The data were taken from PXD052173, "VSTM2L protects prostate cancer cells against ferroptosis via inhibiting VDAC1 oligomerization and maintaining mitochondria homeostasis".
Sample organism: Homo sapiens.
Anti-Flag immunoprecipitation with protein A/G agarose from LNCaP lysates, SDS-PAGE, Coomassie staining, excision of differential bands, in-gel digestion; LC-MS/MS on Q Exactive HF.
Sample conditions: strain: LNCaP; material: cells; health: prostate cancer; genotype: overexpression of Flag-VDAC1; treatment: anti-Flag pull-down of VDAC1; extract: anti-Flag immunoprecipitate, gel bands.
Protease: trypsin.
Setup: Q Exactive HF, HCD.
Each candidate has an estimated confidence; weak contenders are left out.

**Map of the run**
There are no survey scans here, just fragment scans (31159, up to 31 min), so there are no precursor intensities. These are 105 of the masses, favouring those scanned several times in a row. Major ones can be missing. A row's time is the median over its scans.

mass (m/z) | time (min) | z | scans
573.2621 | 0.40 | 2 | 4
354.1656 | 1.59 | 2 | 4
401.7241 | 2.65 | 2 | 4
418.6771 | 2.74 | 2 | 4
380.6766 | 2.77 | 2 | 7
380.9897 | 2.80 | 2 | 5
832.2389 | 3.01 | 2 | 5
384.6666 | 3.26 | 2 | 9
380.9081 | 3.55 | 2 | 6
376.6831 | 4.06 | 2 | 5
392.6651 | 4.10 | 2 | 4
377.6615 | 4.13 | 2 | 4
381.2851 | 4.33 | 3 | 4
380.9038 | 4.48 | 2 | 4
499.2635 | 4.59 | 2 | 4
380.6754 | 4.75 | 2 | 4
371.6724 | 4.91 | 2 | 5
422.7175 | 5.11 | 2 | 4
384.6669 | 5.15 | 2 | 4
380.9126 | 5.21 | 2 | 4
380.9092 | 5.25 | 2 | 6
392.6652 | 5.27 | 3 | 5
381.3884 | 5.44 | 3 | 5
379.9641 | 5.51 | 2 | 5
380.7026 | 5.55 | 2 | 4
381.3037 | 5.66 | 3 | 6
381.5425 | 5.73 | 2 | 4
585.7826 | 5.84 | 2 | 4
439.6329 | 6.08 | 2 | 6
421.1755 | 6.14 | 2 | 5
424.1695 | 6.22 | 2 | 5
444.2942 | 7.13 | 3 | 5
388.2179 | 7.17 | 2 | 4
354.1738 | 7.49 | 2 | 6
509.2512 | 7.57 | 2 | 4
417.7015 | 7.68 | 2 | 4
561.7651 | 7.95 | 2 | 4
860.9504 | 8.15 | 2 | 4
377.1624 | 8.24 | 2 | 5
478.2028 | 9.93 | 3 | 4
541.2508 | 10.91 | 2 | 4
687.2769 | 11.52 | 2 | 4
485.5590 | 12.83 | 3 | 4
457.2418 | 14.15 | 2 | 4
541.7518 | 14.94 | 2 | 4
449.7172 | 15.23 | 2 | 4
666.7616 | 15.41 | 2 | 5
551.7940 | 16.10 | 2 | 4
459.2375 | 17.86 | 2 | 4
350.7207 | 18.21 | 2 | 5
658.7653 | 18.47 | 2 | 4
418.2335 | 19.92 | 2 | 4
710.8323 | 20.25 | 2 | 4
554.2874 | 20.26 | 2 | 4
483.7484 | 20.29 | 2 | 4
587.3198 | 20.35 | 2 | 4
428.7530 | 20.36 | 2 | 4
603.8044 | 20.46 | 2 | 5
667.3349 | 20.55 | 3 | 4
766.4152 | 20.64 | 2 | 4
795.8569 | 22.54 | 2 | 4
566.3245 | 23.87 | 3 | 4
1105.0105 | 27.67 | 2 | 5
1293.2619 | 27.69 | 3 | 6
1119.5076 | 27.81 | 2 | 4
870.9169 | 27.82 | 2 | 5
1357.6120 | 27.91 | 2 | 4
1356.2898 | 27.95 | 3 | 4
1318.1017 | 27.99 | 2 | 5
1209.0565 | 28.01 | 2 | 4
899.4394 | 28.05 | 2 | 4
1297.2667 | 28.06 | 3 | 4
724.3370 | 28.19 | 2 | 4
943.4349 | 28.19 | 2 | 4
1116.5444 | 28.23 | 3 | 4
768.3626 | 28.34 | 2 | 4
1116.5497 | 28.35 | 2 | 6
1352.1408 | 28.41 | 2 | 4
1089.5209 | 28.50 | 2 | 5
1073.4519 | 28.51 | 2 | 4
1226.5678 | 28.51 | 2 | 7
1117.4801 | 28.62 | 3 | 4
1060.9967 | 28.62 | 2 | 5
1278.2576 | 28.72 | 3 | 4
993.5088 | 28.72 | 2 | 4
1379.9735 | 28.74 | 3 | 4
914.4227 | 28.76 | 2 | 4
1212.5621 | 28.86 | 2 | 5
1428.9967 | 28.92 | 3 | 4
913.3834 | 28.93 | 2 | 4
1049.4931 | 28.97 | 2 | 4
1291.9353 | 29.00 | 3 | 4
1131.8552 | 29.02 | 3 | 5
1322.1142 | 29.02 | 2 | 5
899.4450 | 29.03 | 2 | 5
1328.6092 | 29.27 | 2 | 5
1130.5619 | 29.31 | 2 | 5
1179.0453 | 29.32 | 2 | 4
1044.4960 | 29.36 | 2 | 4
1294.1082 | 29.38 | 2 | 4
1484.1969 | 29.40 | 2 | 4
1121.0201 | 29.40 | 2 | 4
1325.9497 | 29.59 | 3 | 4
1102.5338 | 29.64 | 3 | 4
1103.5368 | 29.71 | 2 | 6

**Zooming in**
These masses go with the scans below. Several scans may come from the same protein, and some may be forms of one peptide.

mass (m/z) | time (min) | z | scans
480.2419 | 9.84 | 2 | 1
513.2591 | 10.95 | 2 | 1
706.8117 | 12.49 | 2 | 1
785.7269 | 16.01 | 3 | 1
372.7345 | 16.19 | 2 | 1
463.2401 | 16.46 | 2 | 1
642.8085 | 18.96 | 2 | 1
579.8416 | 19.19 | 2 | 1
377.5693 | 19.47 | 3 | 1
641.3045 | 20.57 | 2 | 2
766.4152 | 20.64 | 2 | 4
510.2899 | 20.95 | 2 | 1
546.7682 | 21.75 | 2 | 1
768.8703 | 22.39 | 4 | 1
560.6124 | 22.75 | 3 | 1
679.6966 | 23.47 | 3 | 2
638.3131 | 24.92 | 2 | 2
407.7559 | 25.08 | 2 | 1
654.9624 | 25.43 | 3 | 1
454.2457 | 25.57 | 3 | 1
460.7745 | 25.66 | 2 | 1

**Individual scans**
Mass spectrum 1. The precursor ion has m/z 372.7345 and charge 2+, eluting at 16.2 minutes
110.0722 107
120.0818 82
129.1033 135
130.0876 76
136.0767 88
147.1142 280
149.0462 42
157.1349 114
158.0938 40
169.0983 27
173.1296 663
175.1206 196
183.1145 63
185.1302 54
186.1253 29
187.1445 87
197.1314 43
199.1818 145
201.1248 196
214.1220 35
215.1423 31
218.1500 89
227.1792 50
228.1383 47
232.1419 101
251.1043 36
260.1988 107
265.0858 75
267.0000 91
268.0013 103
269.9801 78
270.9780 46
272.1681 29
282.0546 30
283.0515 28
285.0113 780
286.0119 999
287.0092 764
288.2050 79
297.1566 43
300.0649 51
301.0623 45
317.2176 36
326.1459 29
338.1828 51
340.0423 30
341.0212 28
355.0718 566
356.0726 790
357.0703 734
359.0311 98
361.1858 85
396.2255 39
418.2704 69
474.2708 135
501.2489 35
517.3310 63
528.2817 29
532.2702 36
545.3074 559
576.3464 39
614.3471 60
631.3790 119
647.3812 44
Explained peaks:
  147.1142 y1
  218.1500 y2
  317.2176 y3
  418.2704 y4
  517.3310 y5
  631.3790 y6
  228.1383 b2
  129.1033 y1-H2O
  130.0876 y1-NH3
  201.1248 y2-NH3
  614.3471 y6-NH3
Top candidate: INVTVAK
Confidence in the match: probable, 90%
Protein: RNA-binding protein 28 (RBM28, Q9NW13)

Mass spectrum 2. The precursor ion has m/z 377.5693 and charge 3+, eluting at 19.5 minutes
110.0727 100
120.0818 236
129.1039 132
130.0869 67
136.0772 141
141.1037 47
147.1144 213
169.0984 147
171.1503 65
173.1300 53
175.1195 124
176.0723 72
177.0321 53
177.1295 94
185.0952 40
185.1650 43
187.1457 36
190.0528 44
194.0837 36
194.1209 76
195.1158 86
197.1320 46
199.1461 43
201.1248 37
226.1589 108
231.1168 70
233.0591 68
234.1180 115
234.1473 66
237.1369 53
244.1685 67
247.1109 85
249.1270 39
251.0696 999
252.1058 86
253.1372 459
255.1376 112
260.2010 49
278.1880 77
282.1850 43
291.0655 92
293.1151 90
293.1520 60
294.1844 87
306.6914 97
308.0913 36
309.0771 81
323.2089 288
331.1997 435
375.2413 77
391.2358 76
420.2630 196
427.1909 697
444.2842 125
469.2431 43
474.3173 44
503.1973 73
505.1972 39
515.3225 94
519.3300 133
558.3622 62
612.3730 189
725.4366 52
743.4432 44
Explained peaks:
  147.1144 y1
  234.1473 y2
  331.1997 y3
  444.2842 y4
  515.3225 y5
  612.3730 y6
  306.6914 y6^2+
  226.1589 b2
  323.2089 b3
  420.2630 b4
  519.3300 b5
  129.1039 y1-H2O
  130.0869 y1-NH3
  282.1850 int. PAL
  294.1844 int. PPV
  391.2358 int. PPPV
Top candidate: KPPPVPALPSK
Confidence in the match: confident, 99%
Protein: E3 ubiquitin/ISG15 ligase TRIM25 (TRIM25, Q14258)

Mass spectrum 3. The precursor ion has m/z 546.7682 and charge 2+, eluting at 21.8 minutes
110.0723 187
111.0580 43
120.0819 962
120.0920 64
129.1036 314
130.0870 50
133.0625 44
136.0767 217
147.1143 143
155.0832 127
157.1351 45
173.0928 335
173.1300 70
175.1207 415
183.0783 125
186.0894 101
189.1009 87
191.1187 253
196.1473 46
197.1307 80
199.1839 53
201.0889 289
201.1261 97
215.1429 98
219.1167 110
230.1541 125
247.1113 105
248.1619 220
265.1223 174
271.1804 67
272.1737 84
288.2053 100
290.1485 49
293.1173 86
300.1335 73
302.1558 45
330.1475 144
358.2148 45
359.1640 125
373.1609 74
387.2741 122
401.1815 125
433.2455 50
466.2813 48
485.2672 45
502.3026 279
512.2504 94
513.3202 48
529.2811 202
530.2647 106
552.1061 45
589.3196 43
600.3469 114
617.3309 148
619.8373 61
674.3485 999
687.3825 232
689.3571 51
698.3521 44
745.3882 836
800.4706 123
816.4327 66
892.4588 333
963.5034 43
Explained peaks:
  175.1207 y1
  288.2053 y2
  387.2741 y3
  502.3026 y4
  617.3309 y5
  674.3485 y6
  745.3882 y7
  892.4588 y8
  963.5034 y9
  201.0889 b2
  271.1804 y2-NH3
  183.0783 b2-H2O
  330.1475 b3-H2O
  401.1815 b4-H2O
  173.0928 a2
  191.1187 int. AF-CO
  219.1167 int. AF
  120.0819 imm F
Top candidate: EAFAGDDVIR
Confidence in the match: confident, 99%
Protein: U3 small nucleolar RNA-associated protein 14 homolog A (UTP14A, Q9BVJ6) (or a close relative)

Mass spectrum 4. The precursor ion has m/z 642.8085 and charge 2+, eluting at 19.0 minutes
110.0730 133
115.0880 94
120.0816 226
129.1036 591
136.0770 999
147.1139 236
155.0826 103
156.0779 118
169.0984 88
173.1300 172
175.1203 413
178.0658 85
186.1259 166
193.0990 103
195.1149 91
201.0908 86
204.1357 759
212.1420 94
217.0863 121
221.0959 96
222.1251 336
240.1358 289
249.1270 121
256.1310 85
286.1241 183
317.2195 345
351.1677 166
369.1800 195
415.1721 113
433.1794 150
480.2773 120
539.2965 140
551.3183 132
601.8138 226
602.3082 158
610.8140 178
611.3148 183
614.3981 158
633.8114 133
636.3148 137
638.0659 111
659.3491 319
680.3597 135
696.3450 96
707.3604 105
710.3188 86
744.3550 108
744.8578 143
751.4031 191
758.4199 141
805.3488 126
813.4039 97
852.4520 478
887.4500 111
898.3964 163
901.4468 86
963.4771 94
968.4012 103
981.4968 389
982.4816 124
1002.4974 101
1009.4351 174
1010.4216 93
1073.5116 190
Explained peaks:
  147.1139 y1
  204.1357 y2
  317.2195 y3
  480.2773 y4
  551.3183 y5
  680.3597 y6
  751.4031 y7
  852.4520 y8
  981.4968 y9
  433.1794 b3
  805.3488 b7
  968.4012 b8
  129.1036 y1-H2O
  186.1259 y2-H2O
  963.4771 y9-H2O
  240.1358 b2-CH4SO
  286.1241 b2-H2O
  369.1800 b3-CH4SO
  415.1721 b3-H2O
  610.8140 prec-CH4SO^2+
  633.8114 prec-H2O^2+
  136.0770 imm Y
  611.3148 prec-CH4SO^2+ M+1
Top candidate: (+27.99)-M(+15.99)KETAEAYLGK
Confidence in the match: likely, 80%
Competing matches: M(+15.99)K(+27.99)ETAEAYLGK (unlikely, 5%)
Protein: Endoplasmic reticulum chaperone BiP (HSPA5, P11021)

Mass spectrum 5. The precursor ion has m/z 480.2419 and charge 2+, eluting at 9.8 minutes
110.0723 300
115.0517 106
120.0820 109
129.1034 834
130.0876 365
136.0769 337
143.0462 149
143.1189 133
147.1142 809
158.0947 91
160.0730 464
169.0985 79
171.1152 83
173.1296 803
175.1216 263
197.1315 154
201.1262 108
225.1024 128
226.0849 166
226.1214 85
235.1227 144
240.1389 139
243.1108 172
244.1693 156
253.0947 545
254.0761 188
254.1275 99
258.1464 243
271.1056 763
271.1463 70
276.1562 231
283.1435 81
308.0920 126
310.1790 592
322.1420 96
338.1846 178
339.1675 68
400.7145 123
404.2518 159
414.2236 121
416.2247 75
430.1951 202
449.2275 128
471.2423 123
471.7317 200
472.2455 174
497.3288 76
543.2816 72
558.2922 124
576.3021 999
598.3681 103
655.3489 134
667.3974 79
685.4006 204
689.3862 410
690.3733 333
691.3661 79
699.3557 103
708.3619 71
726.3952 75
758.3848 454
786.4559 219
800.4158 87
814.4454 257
Explained peaks:
  147.1142 y1
  276.1562 y2
  404.2518 y3
  576.3021 y5
  689.3862 y6
  143.0462 b1
  271.1056 b2
  129.1034 y1-H2O
  130.0876 y1-NH3
  258.1464 y2-H2O
  558.2922 y5-H2O
  800.4158 y7-NH3
  400.7145 y7-NH3^2+
  253.0947 b2-H2O
  254.0761 b2-NH3
  115.0517 a1
  243.1108 a2
  471.2423 prec-H2O^2+
  471.7317 prec-NH3^2+
  430.1951 int. GDKE
Top candidate: (+27.99)-NQIGDKEK
Confidence in the match: probable, 90%
Protein: Endoplasmic reticulum chaperone BiP (HSPA5, P11021)

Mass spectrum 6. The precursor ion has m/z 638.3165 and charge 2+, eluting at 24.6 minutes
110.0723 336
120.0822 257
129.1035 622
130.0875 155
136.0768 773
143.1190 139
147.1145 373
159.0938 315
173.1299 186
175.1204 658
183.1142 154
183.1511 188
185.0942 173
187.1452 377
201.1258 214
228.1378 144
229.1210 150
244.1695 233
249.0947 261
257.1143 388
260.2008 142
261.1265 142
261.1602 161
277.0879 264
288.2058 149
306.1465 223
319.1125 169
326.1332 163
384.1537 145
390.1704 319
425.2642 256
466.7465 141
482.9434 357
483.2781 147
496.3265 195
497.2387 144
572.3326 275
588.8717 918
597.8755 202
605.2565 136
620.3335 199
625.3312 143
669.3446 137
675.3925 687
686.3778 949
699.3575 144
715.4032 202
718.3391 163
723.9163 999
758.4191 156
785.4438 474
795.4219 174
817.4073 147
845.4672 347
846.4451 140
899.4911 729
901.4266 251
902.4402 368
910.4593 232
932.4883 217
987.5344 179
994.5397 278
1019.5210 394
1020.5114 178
Explained peaks:
  147.1145 y1
  260.2008 y2
  496.3265 y4
  758.4191 y6
  845.4672 y7
  932.4883 y8
  466.7465 y8^2+
  1019.5210 y9
  257.1143 b2
  129.1035 y1-H2O
  130.0875 y1-NH3
  326.1332 b3-H2O
  229.1210 a2
  110.0723 imm H
  120.0822 imm F
Top candidate: (+27.99)-EVSSSFDHVIK
Confidence in the match: likely, 70%
Competing matches: another sequence or form (unlikely, 30%)
Protein: Mitochondrial carrier homolog 2 (MTCH2, Q9Y6C9), if the peptide is right

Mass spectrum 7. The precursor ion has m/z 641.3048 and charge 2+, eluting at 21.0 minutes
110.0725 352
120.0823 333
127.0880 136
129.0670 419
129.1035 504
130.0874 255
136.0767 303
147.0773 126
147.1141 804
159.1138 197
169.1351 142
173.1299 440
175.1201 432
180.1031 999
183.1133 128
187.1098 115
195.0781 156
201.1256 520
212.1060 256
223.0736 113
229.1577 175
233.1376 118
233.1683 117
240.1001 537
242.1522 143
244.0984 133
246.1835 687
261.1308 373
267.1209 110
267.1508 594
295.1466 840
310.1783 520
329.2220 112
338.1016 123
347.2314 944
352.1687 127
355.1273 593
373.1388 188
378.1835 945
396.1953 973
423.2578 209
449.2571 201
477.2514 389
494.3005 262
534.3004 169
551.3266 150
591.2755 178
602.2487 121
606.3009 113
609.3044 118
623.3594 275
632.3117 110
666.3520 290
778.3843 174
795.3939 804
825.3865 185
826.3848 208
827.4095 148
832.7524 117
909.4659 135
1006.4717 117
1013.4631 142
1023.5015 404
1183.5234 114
Explained peaks:
  147.1141 y1
  310.1783 y2
  551.3266 y4
  666.3520 y5
  795.3939 y6
  1023.5015 y8
  373.1388 b3
  129.1035 y1-H2O
  130.0874 y1-NH3
  534.3004 y4-NH3
  1006.4717 y8-NH3
  240.1001 b2-H2O
  355.1273 b3-H2O
  136.0767 imm Y
Top candidate: EQDIEDQLYK with an M+1 precursor
Confidence in the match: confident, 99%
Protein: E3 ubiquitin-protein ligase TRIM8 (TRIM8, Q9BZR9)

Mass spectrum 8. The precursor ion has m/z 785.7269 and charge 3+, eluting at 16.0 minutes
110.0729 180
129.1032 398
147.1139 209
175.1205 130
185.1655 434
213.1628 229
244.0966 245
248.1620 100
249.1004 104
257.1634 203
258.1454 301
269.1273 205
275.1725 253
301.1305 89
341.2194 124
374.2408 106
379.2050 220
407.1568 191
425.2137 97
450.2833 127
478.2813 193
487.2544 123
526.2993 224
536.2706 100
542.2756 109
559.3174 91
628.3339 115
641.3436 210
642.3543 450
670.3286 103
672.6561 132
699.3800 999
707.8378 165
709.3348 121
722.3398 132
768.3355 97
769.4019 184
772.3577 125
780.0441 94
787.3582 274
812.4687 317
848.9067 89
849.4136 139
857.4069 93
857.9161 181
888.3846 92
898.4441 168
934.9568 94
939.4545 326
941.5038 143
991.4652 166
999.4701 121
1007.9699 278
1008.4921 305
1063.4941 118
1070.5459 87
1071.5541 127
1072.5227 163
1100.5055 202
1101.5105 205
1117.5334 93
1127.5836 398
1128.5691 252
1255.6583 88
Explained peaks:
  147.1139 y1
  275.1725 y2
  374.2408 y3
  642.3543 y6
  699.3800 y7
  812.4687 y8
  941.5038 y9
  1070.5459 y10
  1127.5836 y11
  1255.6583 y12
  628.3339 y12^2+
  857.9161 y16^2+
  939.4545 y17^2+
  1007.9699 y18^2+
  1128.5691 y20^2+
  213.1628 b2
  341.2194 b3
  478.2813 b4
  641.3436 b5
  769.4019 b6
  898.4441 b7
  1100.5055 b9
  707.8378 b12^2+
  772.3577 b13^2+
  857.4069 b15^2+
  991.4652 b18^2+
  129.1032 y1-H2O
  257.1634 y2-H2O
  258.1454 y2-NH3
  849.4136 y16-NH3^2+
  999.4701 y18-NH3^2+
  1063.4941 y19-NH3^2+
  848.9067 b15-NH3^2+
  185.1655 a2
  450.2833 a4
  780.0441 prec-NH3^3+
  269.1273 int. PGN
  301.1305 int. HY
  542.2756 int. LQHY
  110.0729 imm H
  1101.5105 b9 M+1
Top candidate: VLQHYQESDKGEELGPGNVQK
Confidence in the match: confident, 99%
Protein: Mitochondrial carrier homolog 2 (MTCH2, Q9Y6C9)

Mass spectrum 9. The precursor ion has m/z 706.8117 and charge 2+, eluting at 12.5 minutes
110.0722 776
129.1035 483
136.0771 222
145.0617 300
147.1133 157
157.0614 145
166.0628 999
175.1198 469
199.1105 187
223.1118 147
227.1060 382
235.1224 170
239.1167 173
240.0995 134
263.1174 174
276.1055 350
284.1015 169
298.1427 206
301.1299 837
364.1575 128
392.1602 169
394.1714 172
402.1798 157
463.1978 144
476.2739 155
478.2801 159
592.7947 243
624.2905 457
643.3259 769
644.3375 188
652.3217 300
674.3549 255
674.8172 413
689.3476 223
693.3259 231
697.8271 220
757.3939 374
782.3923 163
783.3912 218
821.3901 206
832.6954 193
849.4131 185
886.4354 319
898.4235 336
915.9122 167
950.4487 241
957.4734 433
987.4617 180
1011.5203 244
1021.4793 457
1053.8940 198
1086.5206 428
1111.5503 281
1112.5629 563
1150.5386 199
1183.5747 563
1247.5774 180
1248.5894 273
Explained peaks:
  175.1198 y1
  674.3549 y6
  821.3901 y7
  950.4487 y8
  1021.4793 y9
  1150.5386 y10
  1247.5774 y11
  624.2905 y11^2+
  166.0628 b1
  263.1174 b2
  392.1602 b3
  463.1978 b4
  1086.5206 y10-CH4SO
  1183.5747 y11-CH4SO
  235.1224 a2
  364.1575 a3
  674.8172 prec-CH4SO^2+
  697.8271 prec-H2O^2+
  298.1427 int. PEA
  110.0722 imm H
  1248.5894 y11 M+1
Top candidate: (+27.99)-HPEAEM(+15.99)AQNSVR
Confidence in the match: probable, 85%
Competing matches: another sequence or form (unlikely, 15%)
Protein: Junction plakoglobin (JUP, P14923)

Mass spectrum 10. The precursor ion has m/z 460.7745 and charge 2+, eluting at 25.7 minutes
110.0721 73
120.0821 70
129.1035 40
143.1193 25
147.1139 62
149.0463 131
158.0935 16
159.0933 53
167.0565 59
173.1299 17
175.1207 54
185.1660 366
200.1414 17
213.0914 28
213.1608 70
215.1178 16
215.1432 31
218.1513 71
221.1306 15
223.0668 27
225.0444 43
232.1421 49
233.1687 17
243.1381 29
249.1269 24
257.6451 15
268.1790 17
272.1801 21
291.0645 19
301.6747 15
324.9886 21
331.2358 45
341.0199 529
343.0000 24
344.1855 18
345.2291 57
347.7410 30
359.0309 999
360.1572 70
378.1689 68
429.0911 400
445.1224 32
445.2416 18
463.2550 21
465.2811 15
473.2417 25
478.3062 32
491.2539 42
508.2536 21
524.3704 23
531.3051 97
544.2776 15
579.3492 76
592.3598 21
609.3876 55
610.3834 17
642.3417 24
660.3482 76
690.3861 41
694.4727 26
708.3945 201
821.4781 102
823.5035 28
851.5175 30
Explained peaks:
  147.1139 y1
  218.1513 y2
  331.2358 y3
  478.3062 y4
  579.3492 y5
  708.3945 y6
  821.4781 y7
  213.1608 b2
  129.1035 y1-H2O
  200.1414 y2-H2O
  690.3861 y6-H2O
  185.1660 a2
  344.1855 int. LET
  360.1572 int. ETF-H2O
  378.1689 int. ETF
  491.2539 int. LETF
  120.0821 imm F
Top candidate: VLETFLAK
Confidence in the match: confident, 99%
Protein: E3 ubiquitin/ISG15 ligase TRIM25 (TRIM25, Q14258)

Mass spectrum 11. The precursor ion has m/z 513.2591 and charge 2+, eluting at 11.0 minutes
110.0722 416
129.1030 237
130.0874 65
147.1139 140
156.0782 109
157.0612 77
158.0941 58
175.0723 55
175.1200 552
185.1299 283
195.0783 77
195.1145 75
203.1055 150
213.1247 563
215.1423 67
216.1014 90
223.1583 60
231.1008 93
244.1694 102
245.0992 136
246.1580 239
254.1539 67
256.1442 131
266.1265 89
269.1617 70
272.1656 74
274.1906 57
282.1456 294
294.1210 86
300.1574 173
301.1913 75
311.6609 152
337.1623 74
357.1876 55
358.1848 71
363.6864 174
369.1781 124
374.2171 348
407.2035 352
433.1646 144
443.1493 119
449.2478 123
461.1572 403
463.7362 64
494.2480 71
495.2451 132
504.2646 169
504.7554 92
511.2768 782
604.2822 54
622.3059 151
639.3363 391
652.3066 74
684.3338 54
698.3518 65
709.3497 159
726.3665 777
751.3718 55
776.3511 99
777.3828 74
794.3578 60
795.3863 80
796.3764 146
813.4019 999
Explained peaks:
  175.1200 y1
  246.1580 y2
  374.2171 y3
  511.2768 y4
  256.1442 y4^2+
  639.3363 y5
  726.3665 y6
  363.6864 y6^2+
  813.4019 y7
  407.2035 y7^2+
  213.1247 b2
  300.1574 b3
  652.3066 b6
  158.0941 y1-NH3
  357.1876 y3-NH3
  494.2480 y4-NH3
  622.3059 y5-NH3
  311.6609 y5-NH3^2+
  795.3863 y7-H2O
  796.3764 y7-NH3
  195.1145 b2-H2O
  282.1456 b3-H2O
  369.1781 b4-H2O
  185.1299 a2
  272.1656 a3
  157.0612 int. SS-H2O
  175.0723 int. SS
  216.1014 int. SQ
  266.1265 int. QH
  337.1623 int. HQA
  110.0722 imm H
Top candidate: (+27.99)-ALSSQHQAR
Confidence in the match: probable, 90%
Protein: Endoplasmic reticulum chaperone BiP (HSPA5, P11021)

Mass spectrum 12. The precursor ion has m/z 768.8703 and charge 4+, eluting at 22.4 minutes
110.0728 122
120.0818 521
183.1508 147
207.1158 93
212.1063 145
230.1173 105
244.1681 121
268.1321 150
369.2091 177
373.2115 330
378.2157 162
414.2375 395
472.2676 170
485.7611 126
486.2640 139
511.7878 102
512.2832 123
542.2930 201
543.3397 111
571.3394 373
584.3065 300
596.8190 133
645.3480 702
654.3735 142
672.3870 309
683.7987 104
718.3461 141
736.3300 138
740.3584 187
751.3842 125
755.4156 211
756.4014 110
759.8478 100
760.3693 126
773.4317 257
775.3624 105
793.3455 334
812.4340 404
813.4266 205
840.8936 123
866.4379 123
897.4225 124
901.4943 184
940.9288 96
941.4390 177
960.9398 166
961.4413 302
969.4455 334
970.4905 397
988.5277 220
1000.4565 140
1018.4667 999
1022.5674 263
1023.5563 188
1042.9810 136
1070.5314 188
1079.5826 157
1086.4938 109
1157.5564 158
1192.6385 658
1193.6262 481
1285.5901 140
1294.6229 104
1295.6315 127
Explained peaks:
  373.2115 y3
  584.3065 y5
  866.4379 y8
  1070.5314 y10
  1157.5564 y11
  1294.6229 y12
  740.3584 y14^2+
  897.4225 y17^2+
  940.9288 y18^2+
  969.4455 y19^2+
  1042.9810 y20^2+
  1086.4938 y21^2+
  472.2676 b4
  571.3394 b5
  672.3870 b6
  773.4317 b7
  901.4943 b8
  988.5277 b9
  596.8190 b11^2+
  960.9398 y19-NH3^2+
  654.3735 b6-H2O
  755.4156 b7-H2O
  756.4014 b7-NH3
  378.2157 b7-H2O^2+
  485.7611 b9-H2O^2+
  543.3397 a5
  110.0728 imm H
  120.0818 imm F
  486.2640 b9-H2O^2+ M+1
  941.4390 y18^2+ M+1
  961.4413 y19-NH3^2+ M+1
  1295.6315 y12 M+1
Top candidate: RPFAVTTQSFGSNAEGQHSGFGPQPNPEK
Confidence in the match: confident, 99%
Protein: Leukocyte receptor cluster member 8 (LENG8, Q96PV6)

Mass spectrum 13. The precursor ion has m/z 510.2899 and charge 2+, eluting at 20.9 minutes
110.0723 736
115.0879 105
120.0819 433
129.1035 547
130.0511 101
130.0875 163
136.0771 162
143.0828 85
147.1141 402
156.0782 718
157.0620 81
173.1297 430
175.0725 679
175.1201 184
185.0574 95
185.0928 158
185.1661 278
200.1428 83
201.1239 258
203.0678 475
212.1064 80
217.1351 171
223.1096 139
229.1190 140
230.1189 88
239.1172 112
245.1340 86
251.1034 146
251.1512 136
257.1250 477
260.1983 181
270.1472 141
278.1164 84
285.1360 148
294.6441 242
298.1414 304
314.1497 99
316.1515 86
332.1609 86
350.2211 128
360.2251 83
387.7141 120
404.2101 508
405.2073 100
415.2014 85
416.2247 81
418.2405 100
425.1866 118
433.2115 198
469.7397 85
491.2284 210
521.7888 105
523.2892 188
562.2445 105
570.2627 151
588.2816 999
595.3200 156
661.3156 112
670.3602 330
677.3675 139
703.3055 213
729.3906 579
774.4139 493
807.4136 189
Explained peaks:
  147.1141 y1
  360.2251 y3
  523.2892 y4
  670.3602 y5
  807.4136 y6
  404.2101 y6^2+
  350.2211 b3
  129.1035 y1-H2O
  130.0875 y1-NH3
  185.1661 a2
  425.1866 int. FYN
  562.2445 int. HFYN
  110.0723 imm H
  120.0819 imm F
  136.0771 imm Y
Top candidate: VLHFYNVK
Confidence in the match: confident, 99%
Protein: Protein transport protein Sec24C (SEC24C, P53992)

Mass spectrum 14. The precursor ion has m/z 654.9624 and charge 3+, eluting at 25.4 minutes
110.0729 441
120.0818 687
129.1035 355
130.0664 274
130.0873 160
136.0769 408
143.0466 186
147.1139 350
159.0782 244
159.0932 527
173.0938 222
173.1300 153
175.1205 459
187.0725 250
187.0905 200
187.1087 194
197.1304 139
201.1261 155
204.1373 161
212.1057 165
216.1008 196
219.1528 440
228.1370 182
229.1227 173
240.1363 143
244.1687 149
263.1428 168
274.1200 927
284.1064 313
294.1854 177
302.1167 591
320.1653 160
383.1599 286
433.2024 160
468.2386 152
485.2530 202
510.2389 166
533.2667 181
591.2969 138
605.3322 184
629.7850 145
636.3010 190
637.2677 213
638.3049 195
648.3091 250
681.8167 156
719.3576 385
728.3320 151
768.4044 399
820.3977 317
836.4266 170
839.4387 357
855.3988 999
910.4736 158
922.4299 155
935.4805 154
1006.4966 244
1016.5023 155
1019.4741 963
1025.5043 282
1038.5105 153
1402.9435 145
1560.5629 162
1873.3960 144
Explained peaks:
  175.1205 y1
  485.2530 y3
  728.3320 y5
  433.2024 y6^2+
  922.4299 y7
  1019.4741 y8
  510.2389 y8^2+
  638.3049 y10^2+
  681.8167 y11^2+
  302.1167 b2
  629.7850 y10-NH3^2+
  284.1064 b2-H2O
  274.1200 a2
  110.0729 imm H
  120.0818 imm F
  136.0769 imm Y
  159.0932 imm W
Top candidate: DWLDASQQPGHQDFYR
Confidence in the match: confident, 99%
Protein: E3 ubiquitin-protein ligase TRIM8 (TRIM8, Q9BZR9)

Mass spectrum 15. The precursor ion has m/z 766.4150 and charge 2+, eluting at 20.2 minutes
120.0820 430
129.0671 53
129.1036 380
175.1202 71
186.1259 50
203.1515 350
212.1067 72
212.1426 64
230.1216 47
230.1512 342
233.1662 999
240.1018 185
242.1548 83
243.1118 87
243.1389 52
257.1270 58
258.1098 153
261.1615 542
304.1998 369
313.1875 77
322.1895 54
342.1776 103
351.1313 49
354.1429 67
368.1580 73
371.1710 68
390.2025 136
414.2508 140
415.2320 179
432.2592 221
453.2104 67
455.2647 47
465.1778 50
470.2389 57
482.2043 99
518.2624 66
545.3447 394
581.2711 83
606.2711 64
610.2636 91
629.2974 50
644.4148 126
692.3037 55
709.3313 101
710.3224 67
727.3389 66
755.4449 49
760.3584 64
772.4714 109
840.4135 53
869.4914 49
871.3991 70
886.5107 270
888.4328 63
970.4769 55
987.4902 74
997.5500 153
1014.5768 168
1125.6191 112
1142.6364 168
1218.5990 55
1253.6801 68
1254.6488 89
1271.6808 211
Explained peaks: no ion series assigned
Top candidate: no confident match

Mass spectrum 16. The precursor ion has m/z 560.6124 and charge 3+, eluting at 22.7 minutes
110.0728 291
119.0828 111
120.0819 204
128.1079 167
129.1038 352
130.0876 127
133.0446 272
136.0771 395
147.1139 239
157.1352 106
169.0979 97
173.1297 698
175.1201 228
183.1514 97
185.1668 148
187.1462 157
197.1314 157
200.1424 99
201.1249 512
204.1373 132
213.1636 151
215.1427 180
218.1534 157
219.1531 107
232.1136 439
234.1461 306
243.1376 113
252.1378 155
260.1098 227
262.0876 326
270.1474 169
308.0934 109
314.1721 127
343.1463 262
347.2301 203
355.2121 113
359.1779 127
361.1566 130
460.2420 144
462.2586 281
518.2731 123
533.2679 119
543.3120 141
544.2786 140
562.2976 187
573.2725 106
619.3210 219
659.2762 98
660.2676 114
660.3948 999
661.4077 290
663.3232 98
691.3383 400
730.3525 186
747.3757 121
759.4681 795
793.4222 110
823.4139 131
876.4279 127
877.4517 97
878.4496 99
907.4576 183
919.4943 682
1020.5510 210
Explained peaks:
  147.1139 y1
  218.1534 y2
  355.2121 y3
  518.2731 y4
  619.3210 y5
  747.3757 y6
  876.4279 y7
  562.2976 b4
  691.3383 b5
  663.3232 b10^2+
  129.1038 y1-H2O
  130.0876 y1-NH3
  200.1424 y2-H2O
  201.1249 y2-NH3
  730.3525 y6-NH3
  544.2786 b4-H2O
  573.2725 b9-NH3^2+
  110.0728 imm H
  136.0771 imm Y
Top candidate: (+27.99)-LYKEELEQTYHAK
Confidence in the match: probable, 85%
Competing matches: another sequence or form (unlikely, 15%)
Protein: Lamin-B1 (LMNB1, P20700)

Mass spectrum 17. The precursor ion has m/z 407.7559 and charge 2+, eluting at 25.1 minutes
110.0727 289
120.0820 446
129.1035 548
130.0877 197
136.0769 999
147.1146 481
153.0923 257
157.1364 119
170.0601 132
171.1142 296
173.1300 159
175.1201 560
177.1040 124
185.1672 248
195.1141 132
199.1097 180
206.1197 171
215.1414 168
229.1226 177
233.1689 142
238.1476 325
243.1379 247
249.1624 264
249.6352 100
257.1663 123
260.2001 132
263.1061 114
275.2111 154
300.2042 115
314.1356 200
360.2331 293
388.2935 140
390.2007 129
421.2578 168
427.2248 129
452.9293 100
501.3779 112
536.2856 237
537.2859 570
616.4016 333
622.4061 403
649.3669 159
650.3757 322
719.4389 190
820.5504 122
Explained peaks:
  147.1146 y1
  275.2111 y2
  388.2935 y3
  501.3779 y4
  616.4016 y5
  199.1097 b2
  314.1356 b3
  427.2248 b4
  129.1035 y1-H2O
  130.0877 y1-NH3
  650.3757 b6-H2O
  171.1142 a2
Top candidate: (+27.99)-GIDLLKK
Confidence in the match: probable, 85%
Competing matches: another sequence or form (unlikely, 15%)
Protein: Matrin-3 (MATR3, P43243) (or a close relative)

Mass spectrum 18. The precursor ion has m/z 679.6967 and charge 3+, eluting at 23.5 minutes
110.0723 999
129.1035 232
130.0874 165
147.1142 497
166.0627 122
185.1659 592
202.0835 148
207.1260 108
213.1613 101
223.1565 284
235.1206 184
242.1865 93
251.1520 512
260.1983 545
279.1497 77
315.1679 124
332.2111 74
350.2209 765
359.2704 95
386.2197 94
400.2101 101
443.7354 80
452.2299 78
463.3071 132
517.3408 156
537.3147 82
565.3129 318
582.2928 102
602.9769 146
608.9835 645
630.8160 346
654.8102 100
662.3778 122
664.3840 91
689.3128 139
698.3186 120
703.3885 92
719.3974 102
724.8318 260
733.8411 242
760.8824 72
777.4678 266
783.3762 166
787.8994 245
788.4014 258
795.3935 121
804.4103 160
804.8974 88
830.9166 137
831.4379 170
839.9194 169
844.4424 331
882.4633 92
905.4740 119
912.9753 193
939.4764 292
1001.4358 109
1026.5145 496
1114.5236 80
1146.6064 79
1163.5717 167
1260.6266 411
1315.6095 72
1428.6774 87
Explained peaks:
  147.1142 y1
  260.1983 y2
  359.2704 y3
  517.3408 y5
  719.3974 y7
  882.4633 y8
  939.4764 y9
  1026.5145 y10
  1163.5717 y11
  582.2928 y11^2+
  1260.6266 y12
  630.8160 y12^2+
  787.8994 y15^2+
  844.4424 y16^2+
  912.9753 y17^2+
  608.9835 y17^3+
  213.1613 b2
  350.2209 b3
  463.3071 b4
  664.3840 b6
  777.4678 b7
  760.8824 b14^2+
  804.4103 b15^2+
  839.9194 b16^2+
  129.1035 y1-H2O
  130.0874 y1-NH3
  242.1865 y2-H2O
  332.2111 b3-H2O
  795.3935 b15-H2O^2+
  830.9166 b16-H2O^2+
  185.1659 a2
  202.0835 int. SN
  207.1260 int. PH-CO
  223.1565 int. IH-CO
  235.1206 int. PH
  251.1520 int. IH
  315.1679 int. LSN
  452.2299 int. HLSN
  110.0723 imm H
  788.4014 y15^2+ M+1
Top candidate: VIHLSNLPHSGYSDSAVLK
Confidence in the match: confident, 99%
Protein: Matrin-3 (MATR3, P43243)

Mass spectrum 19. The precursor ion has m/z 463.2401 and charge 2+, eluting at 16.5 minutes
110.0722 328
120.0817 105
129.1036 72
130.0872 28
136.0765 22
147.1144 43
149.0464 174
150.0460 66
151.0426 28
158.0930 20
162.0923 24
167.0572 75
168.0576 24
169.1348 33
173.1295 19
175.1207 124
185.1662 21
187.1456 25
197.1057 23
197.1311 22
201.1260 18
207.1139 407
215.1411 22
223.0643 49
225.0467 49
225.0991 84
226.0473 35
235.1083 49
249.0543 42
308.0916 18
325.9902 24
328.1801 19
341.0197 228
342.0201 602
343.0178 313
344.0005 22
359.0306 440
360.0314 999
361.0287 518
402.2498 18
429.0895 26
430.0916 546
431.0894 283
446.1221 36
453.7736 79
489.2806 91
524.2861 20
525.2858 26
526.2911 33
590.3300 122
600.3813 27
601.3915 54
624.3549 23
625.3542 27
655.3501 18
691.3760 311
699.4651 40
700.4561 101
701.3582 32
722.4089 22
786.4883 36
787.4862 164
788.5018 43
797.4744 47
Explained peaks:
  175.1207 y1
  402.2498 y3
  489.2806 y4
  590.3300 y5
  691.3760 y6
  235.1083 b2
  158.0930 y1-NH3
  207.1139 a2
  120.0817 imm F
Top candidate: SFTTSNIR
Confidence in the match: confident, 99%
Protein: Zinc finger protein 143 (ZNF143, P52747) (or a close relative)

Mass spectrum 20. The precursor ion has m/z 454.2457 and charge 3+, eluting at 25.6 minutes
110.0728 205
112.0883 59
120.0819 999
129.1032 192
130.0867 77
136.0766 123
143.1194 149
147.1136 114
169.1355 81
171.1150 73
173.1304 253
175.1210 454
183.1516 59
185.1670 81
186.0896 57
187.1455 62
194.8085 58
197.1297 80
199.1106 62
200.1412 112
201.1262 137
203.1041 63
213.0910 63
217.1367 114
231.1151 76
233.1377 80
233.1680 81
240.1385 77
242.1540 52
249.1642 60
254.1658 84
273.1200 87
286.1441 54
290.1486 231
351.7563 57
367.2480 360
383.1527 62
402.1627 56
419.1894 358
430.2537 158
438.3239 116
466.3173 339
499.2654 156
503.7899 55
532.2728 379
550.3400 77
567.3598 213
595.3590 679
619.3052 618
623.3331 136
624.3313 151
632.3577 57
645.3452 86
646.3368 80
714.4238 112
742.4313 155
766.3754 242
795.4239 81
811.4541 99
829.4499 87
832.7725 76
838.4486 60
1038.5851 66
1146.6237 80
Explained peaks:
  175.1210 y1
  290.1486 y2
  419.1894 y3
  532.2728 y4
  619.3052 y5
  766.3754 y6
  254.1658 b2
  367.2480 b3
  466.3173 b4
  595.3590 b5
  742.4313 b6
  829.4499 b7
  273.1200 y2-NH3
  402.1627 y3-NH3
  811.4541 b7-H2O
  438.3239 a4
  173.1304 int. SL-CO
  201.1262 int. SL
  112.0883 imm R-NH3
  120.0819 imm F
Top candidate: RPIVEFSLEDR
Confidence in the match: confident, 99%
Protein: RNA-binding protein 28 (RBM28, Q9NW13)

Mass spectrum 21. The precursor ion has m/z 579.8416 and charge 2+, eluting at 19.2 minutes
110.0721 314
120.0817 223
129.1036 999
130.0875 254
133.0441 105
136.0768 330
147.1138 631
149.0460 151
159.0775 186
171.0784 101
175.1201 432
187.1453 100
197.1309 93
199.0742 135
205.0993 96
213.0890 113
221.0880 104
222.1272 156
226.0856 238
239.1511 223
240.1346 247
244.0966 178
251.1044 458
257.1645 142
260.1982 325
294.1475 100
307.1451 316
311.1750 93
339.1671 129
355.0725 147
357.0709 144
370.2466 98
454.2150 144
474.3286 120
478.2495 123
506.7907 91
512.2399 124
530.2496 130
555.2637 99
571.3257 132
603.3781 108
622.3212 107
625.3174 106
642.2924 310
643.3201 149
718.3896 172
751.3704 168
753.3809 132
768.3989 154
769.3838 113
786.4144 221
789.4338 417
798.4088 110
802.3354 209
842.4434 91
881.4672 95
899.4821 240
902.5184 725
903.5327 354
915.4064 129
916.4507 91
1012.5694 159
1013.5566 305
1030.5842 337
Explained peaks:
  147.1138 y1
  260.1982 y2
  474.3286 y4
  603.3781 y5
  718.3896 y6
  789.4338 y7
  902.5184 y8
  1030.5842 y9
  257.1645 b2
  370.2466 b3
  786.4144 b7
  899.4821 b8
  1012.5694 b9
  506.7907 b9^2+
  129.1036 y1-H2O
  130.0875 y1-NH3
  1013.5566 y9-NH3
  239.1511 b2-H2O
  240.1346 b2-NH3
  768.3989 b7-H2O
  769.3838 b7-NH3
  881.4672 b8-H2O
  571.3257 prec-NH3^2+
Top candidate: KQLADETLLK
Confidence in the match: confident, 99%
Protein: Lamin-B1 (LMNB1, P20700)
Likely also present: ENLC(+57.02)STFC(+57.02)K [z=2] - y2 307.1451, y3 454.2150, y4 555.2637, y5 642.2924, y7 915.4064

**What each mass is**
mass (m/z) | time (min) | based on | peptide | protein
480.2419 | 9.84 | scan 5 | (+27.99)-NQIGDKEK | HSPA5
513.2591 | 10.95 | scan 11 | (+27.99)-ALSSQHQAR | HSPA5
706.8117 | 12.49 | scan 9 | (+27.99)-HPEAEM(+15.99)AQNSVR | JUP
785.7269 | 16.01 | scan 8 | VLQHYQESDKGEELGPGNVQK | MTCH2
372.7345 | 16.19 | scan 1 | INVTVAK | RBM28
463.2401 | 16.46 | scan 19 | SFTTSNIR | ZNF143 (or a close relative)
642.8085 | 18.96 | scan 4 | (+27.99)-M(+15.99)KETAEAYLGK (site uncertain) | HSPA5
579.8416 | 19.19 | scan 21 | KQLADETLLK | LMNB1
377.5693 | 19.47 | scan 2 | KPPPVPALPSK | TRIM25
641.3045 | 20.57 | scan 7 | EQDIEDQLYK with an M+1 precursor | TRIM8
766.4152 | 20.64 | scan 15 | unassigned | -
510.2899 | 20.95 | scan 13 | VLHFYNVK | SEC24C
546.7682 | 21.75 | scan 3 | EAFAGDDVIR | UTP14A (or a close relative)
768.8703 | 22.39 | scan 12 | RPFAVTTQSFGSNAEGQHSGFGPQPNPEK | LENG8
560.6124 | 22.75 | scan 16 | (+27.99)-LYKEELEQTYHAK | LMNB1
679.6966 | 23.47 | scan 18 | VIHLSNLPHSGYSDSAVLK | MATR3
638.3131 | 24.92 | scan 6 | (+27.99)-EVSSSFDHVIK (uncertain) | MTCH2, if the peptide is right
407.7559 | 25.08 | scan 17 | (+27.99)-GIDLLKK | MATR3 (or a close relative)
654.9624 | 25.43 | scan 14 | DWLDASQQPGHQDFYR | TRIM8
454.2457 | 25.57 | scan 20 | RPIVEFSLEDR | RBM28
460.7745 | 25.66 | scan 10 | VLETFLAK | TRIM25

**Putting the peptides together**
- Scans 1 and 20: 2 peptides of RNA-binding protein 28 (RBM28, Q9NW13). These scans cover residues 73-79 and 572-582 of its 759 residues.
- Scans 2 and 10: 2 peptides of E3 ubiquitin/ISG15 ligase TRIM25 (TRIM25, Q14258). These scans cover residues 392-402 and 440-447 of its 630 residues.
- Scans 4, 5 and 11: 3 peptides of Endoplasmic reticulum chaperone BiP (HSPA5, P11021). These scans cover residues 153-163, 298-306 and 574-581 of its 654 residues.
- Scans 7 and 14: 2 peptides of E3 ubiquitin-protein ligase TRIM8 (TRIM8, Q9BZR9). These scans cover residues 204-213 and 523-538 of its 551 residues.
- Scans 16 and 21: 2 peptides of Lamin-B1 (LMNB1, P20700). These scans cover residues 182-191 and 259-271 of its 586 residues.
- Scans 17 and 18: 2 peptides of Matrin-3 (MATR3, P43243). These scans cover residues 497-515 and 583-589 of its 847 residues. 1 of the peptides could also come from a close relative.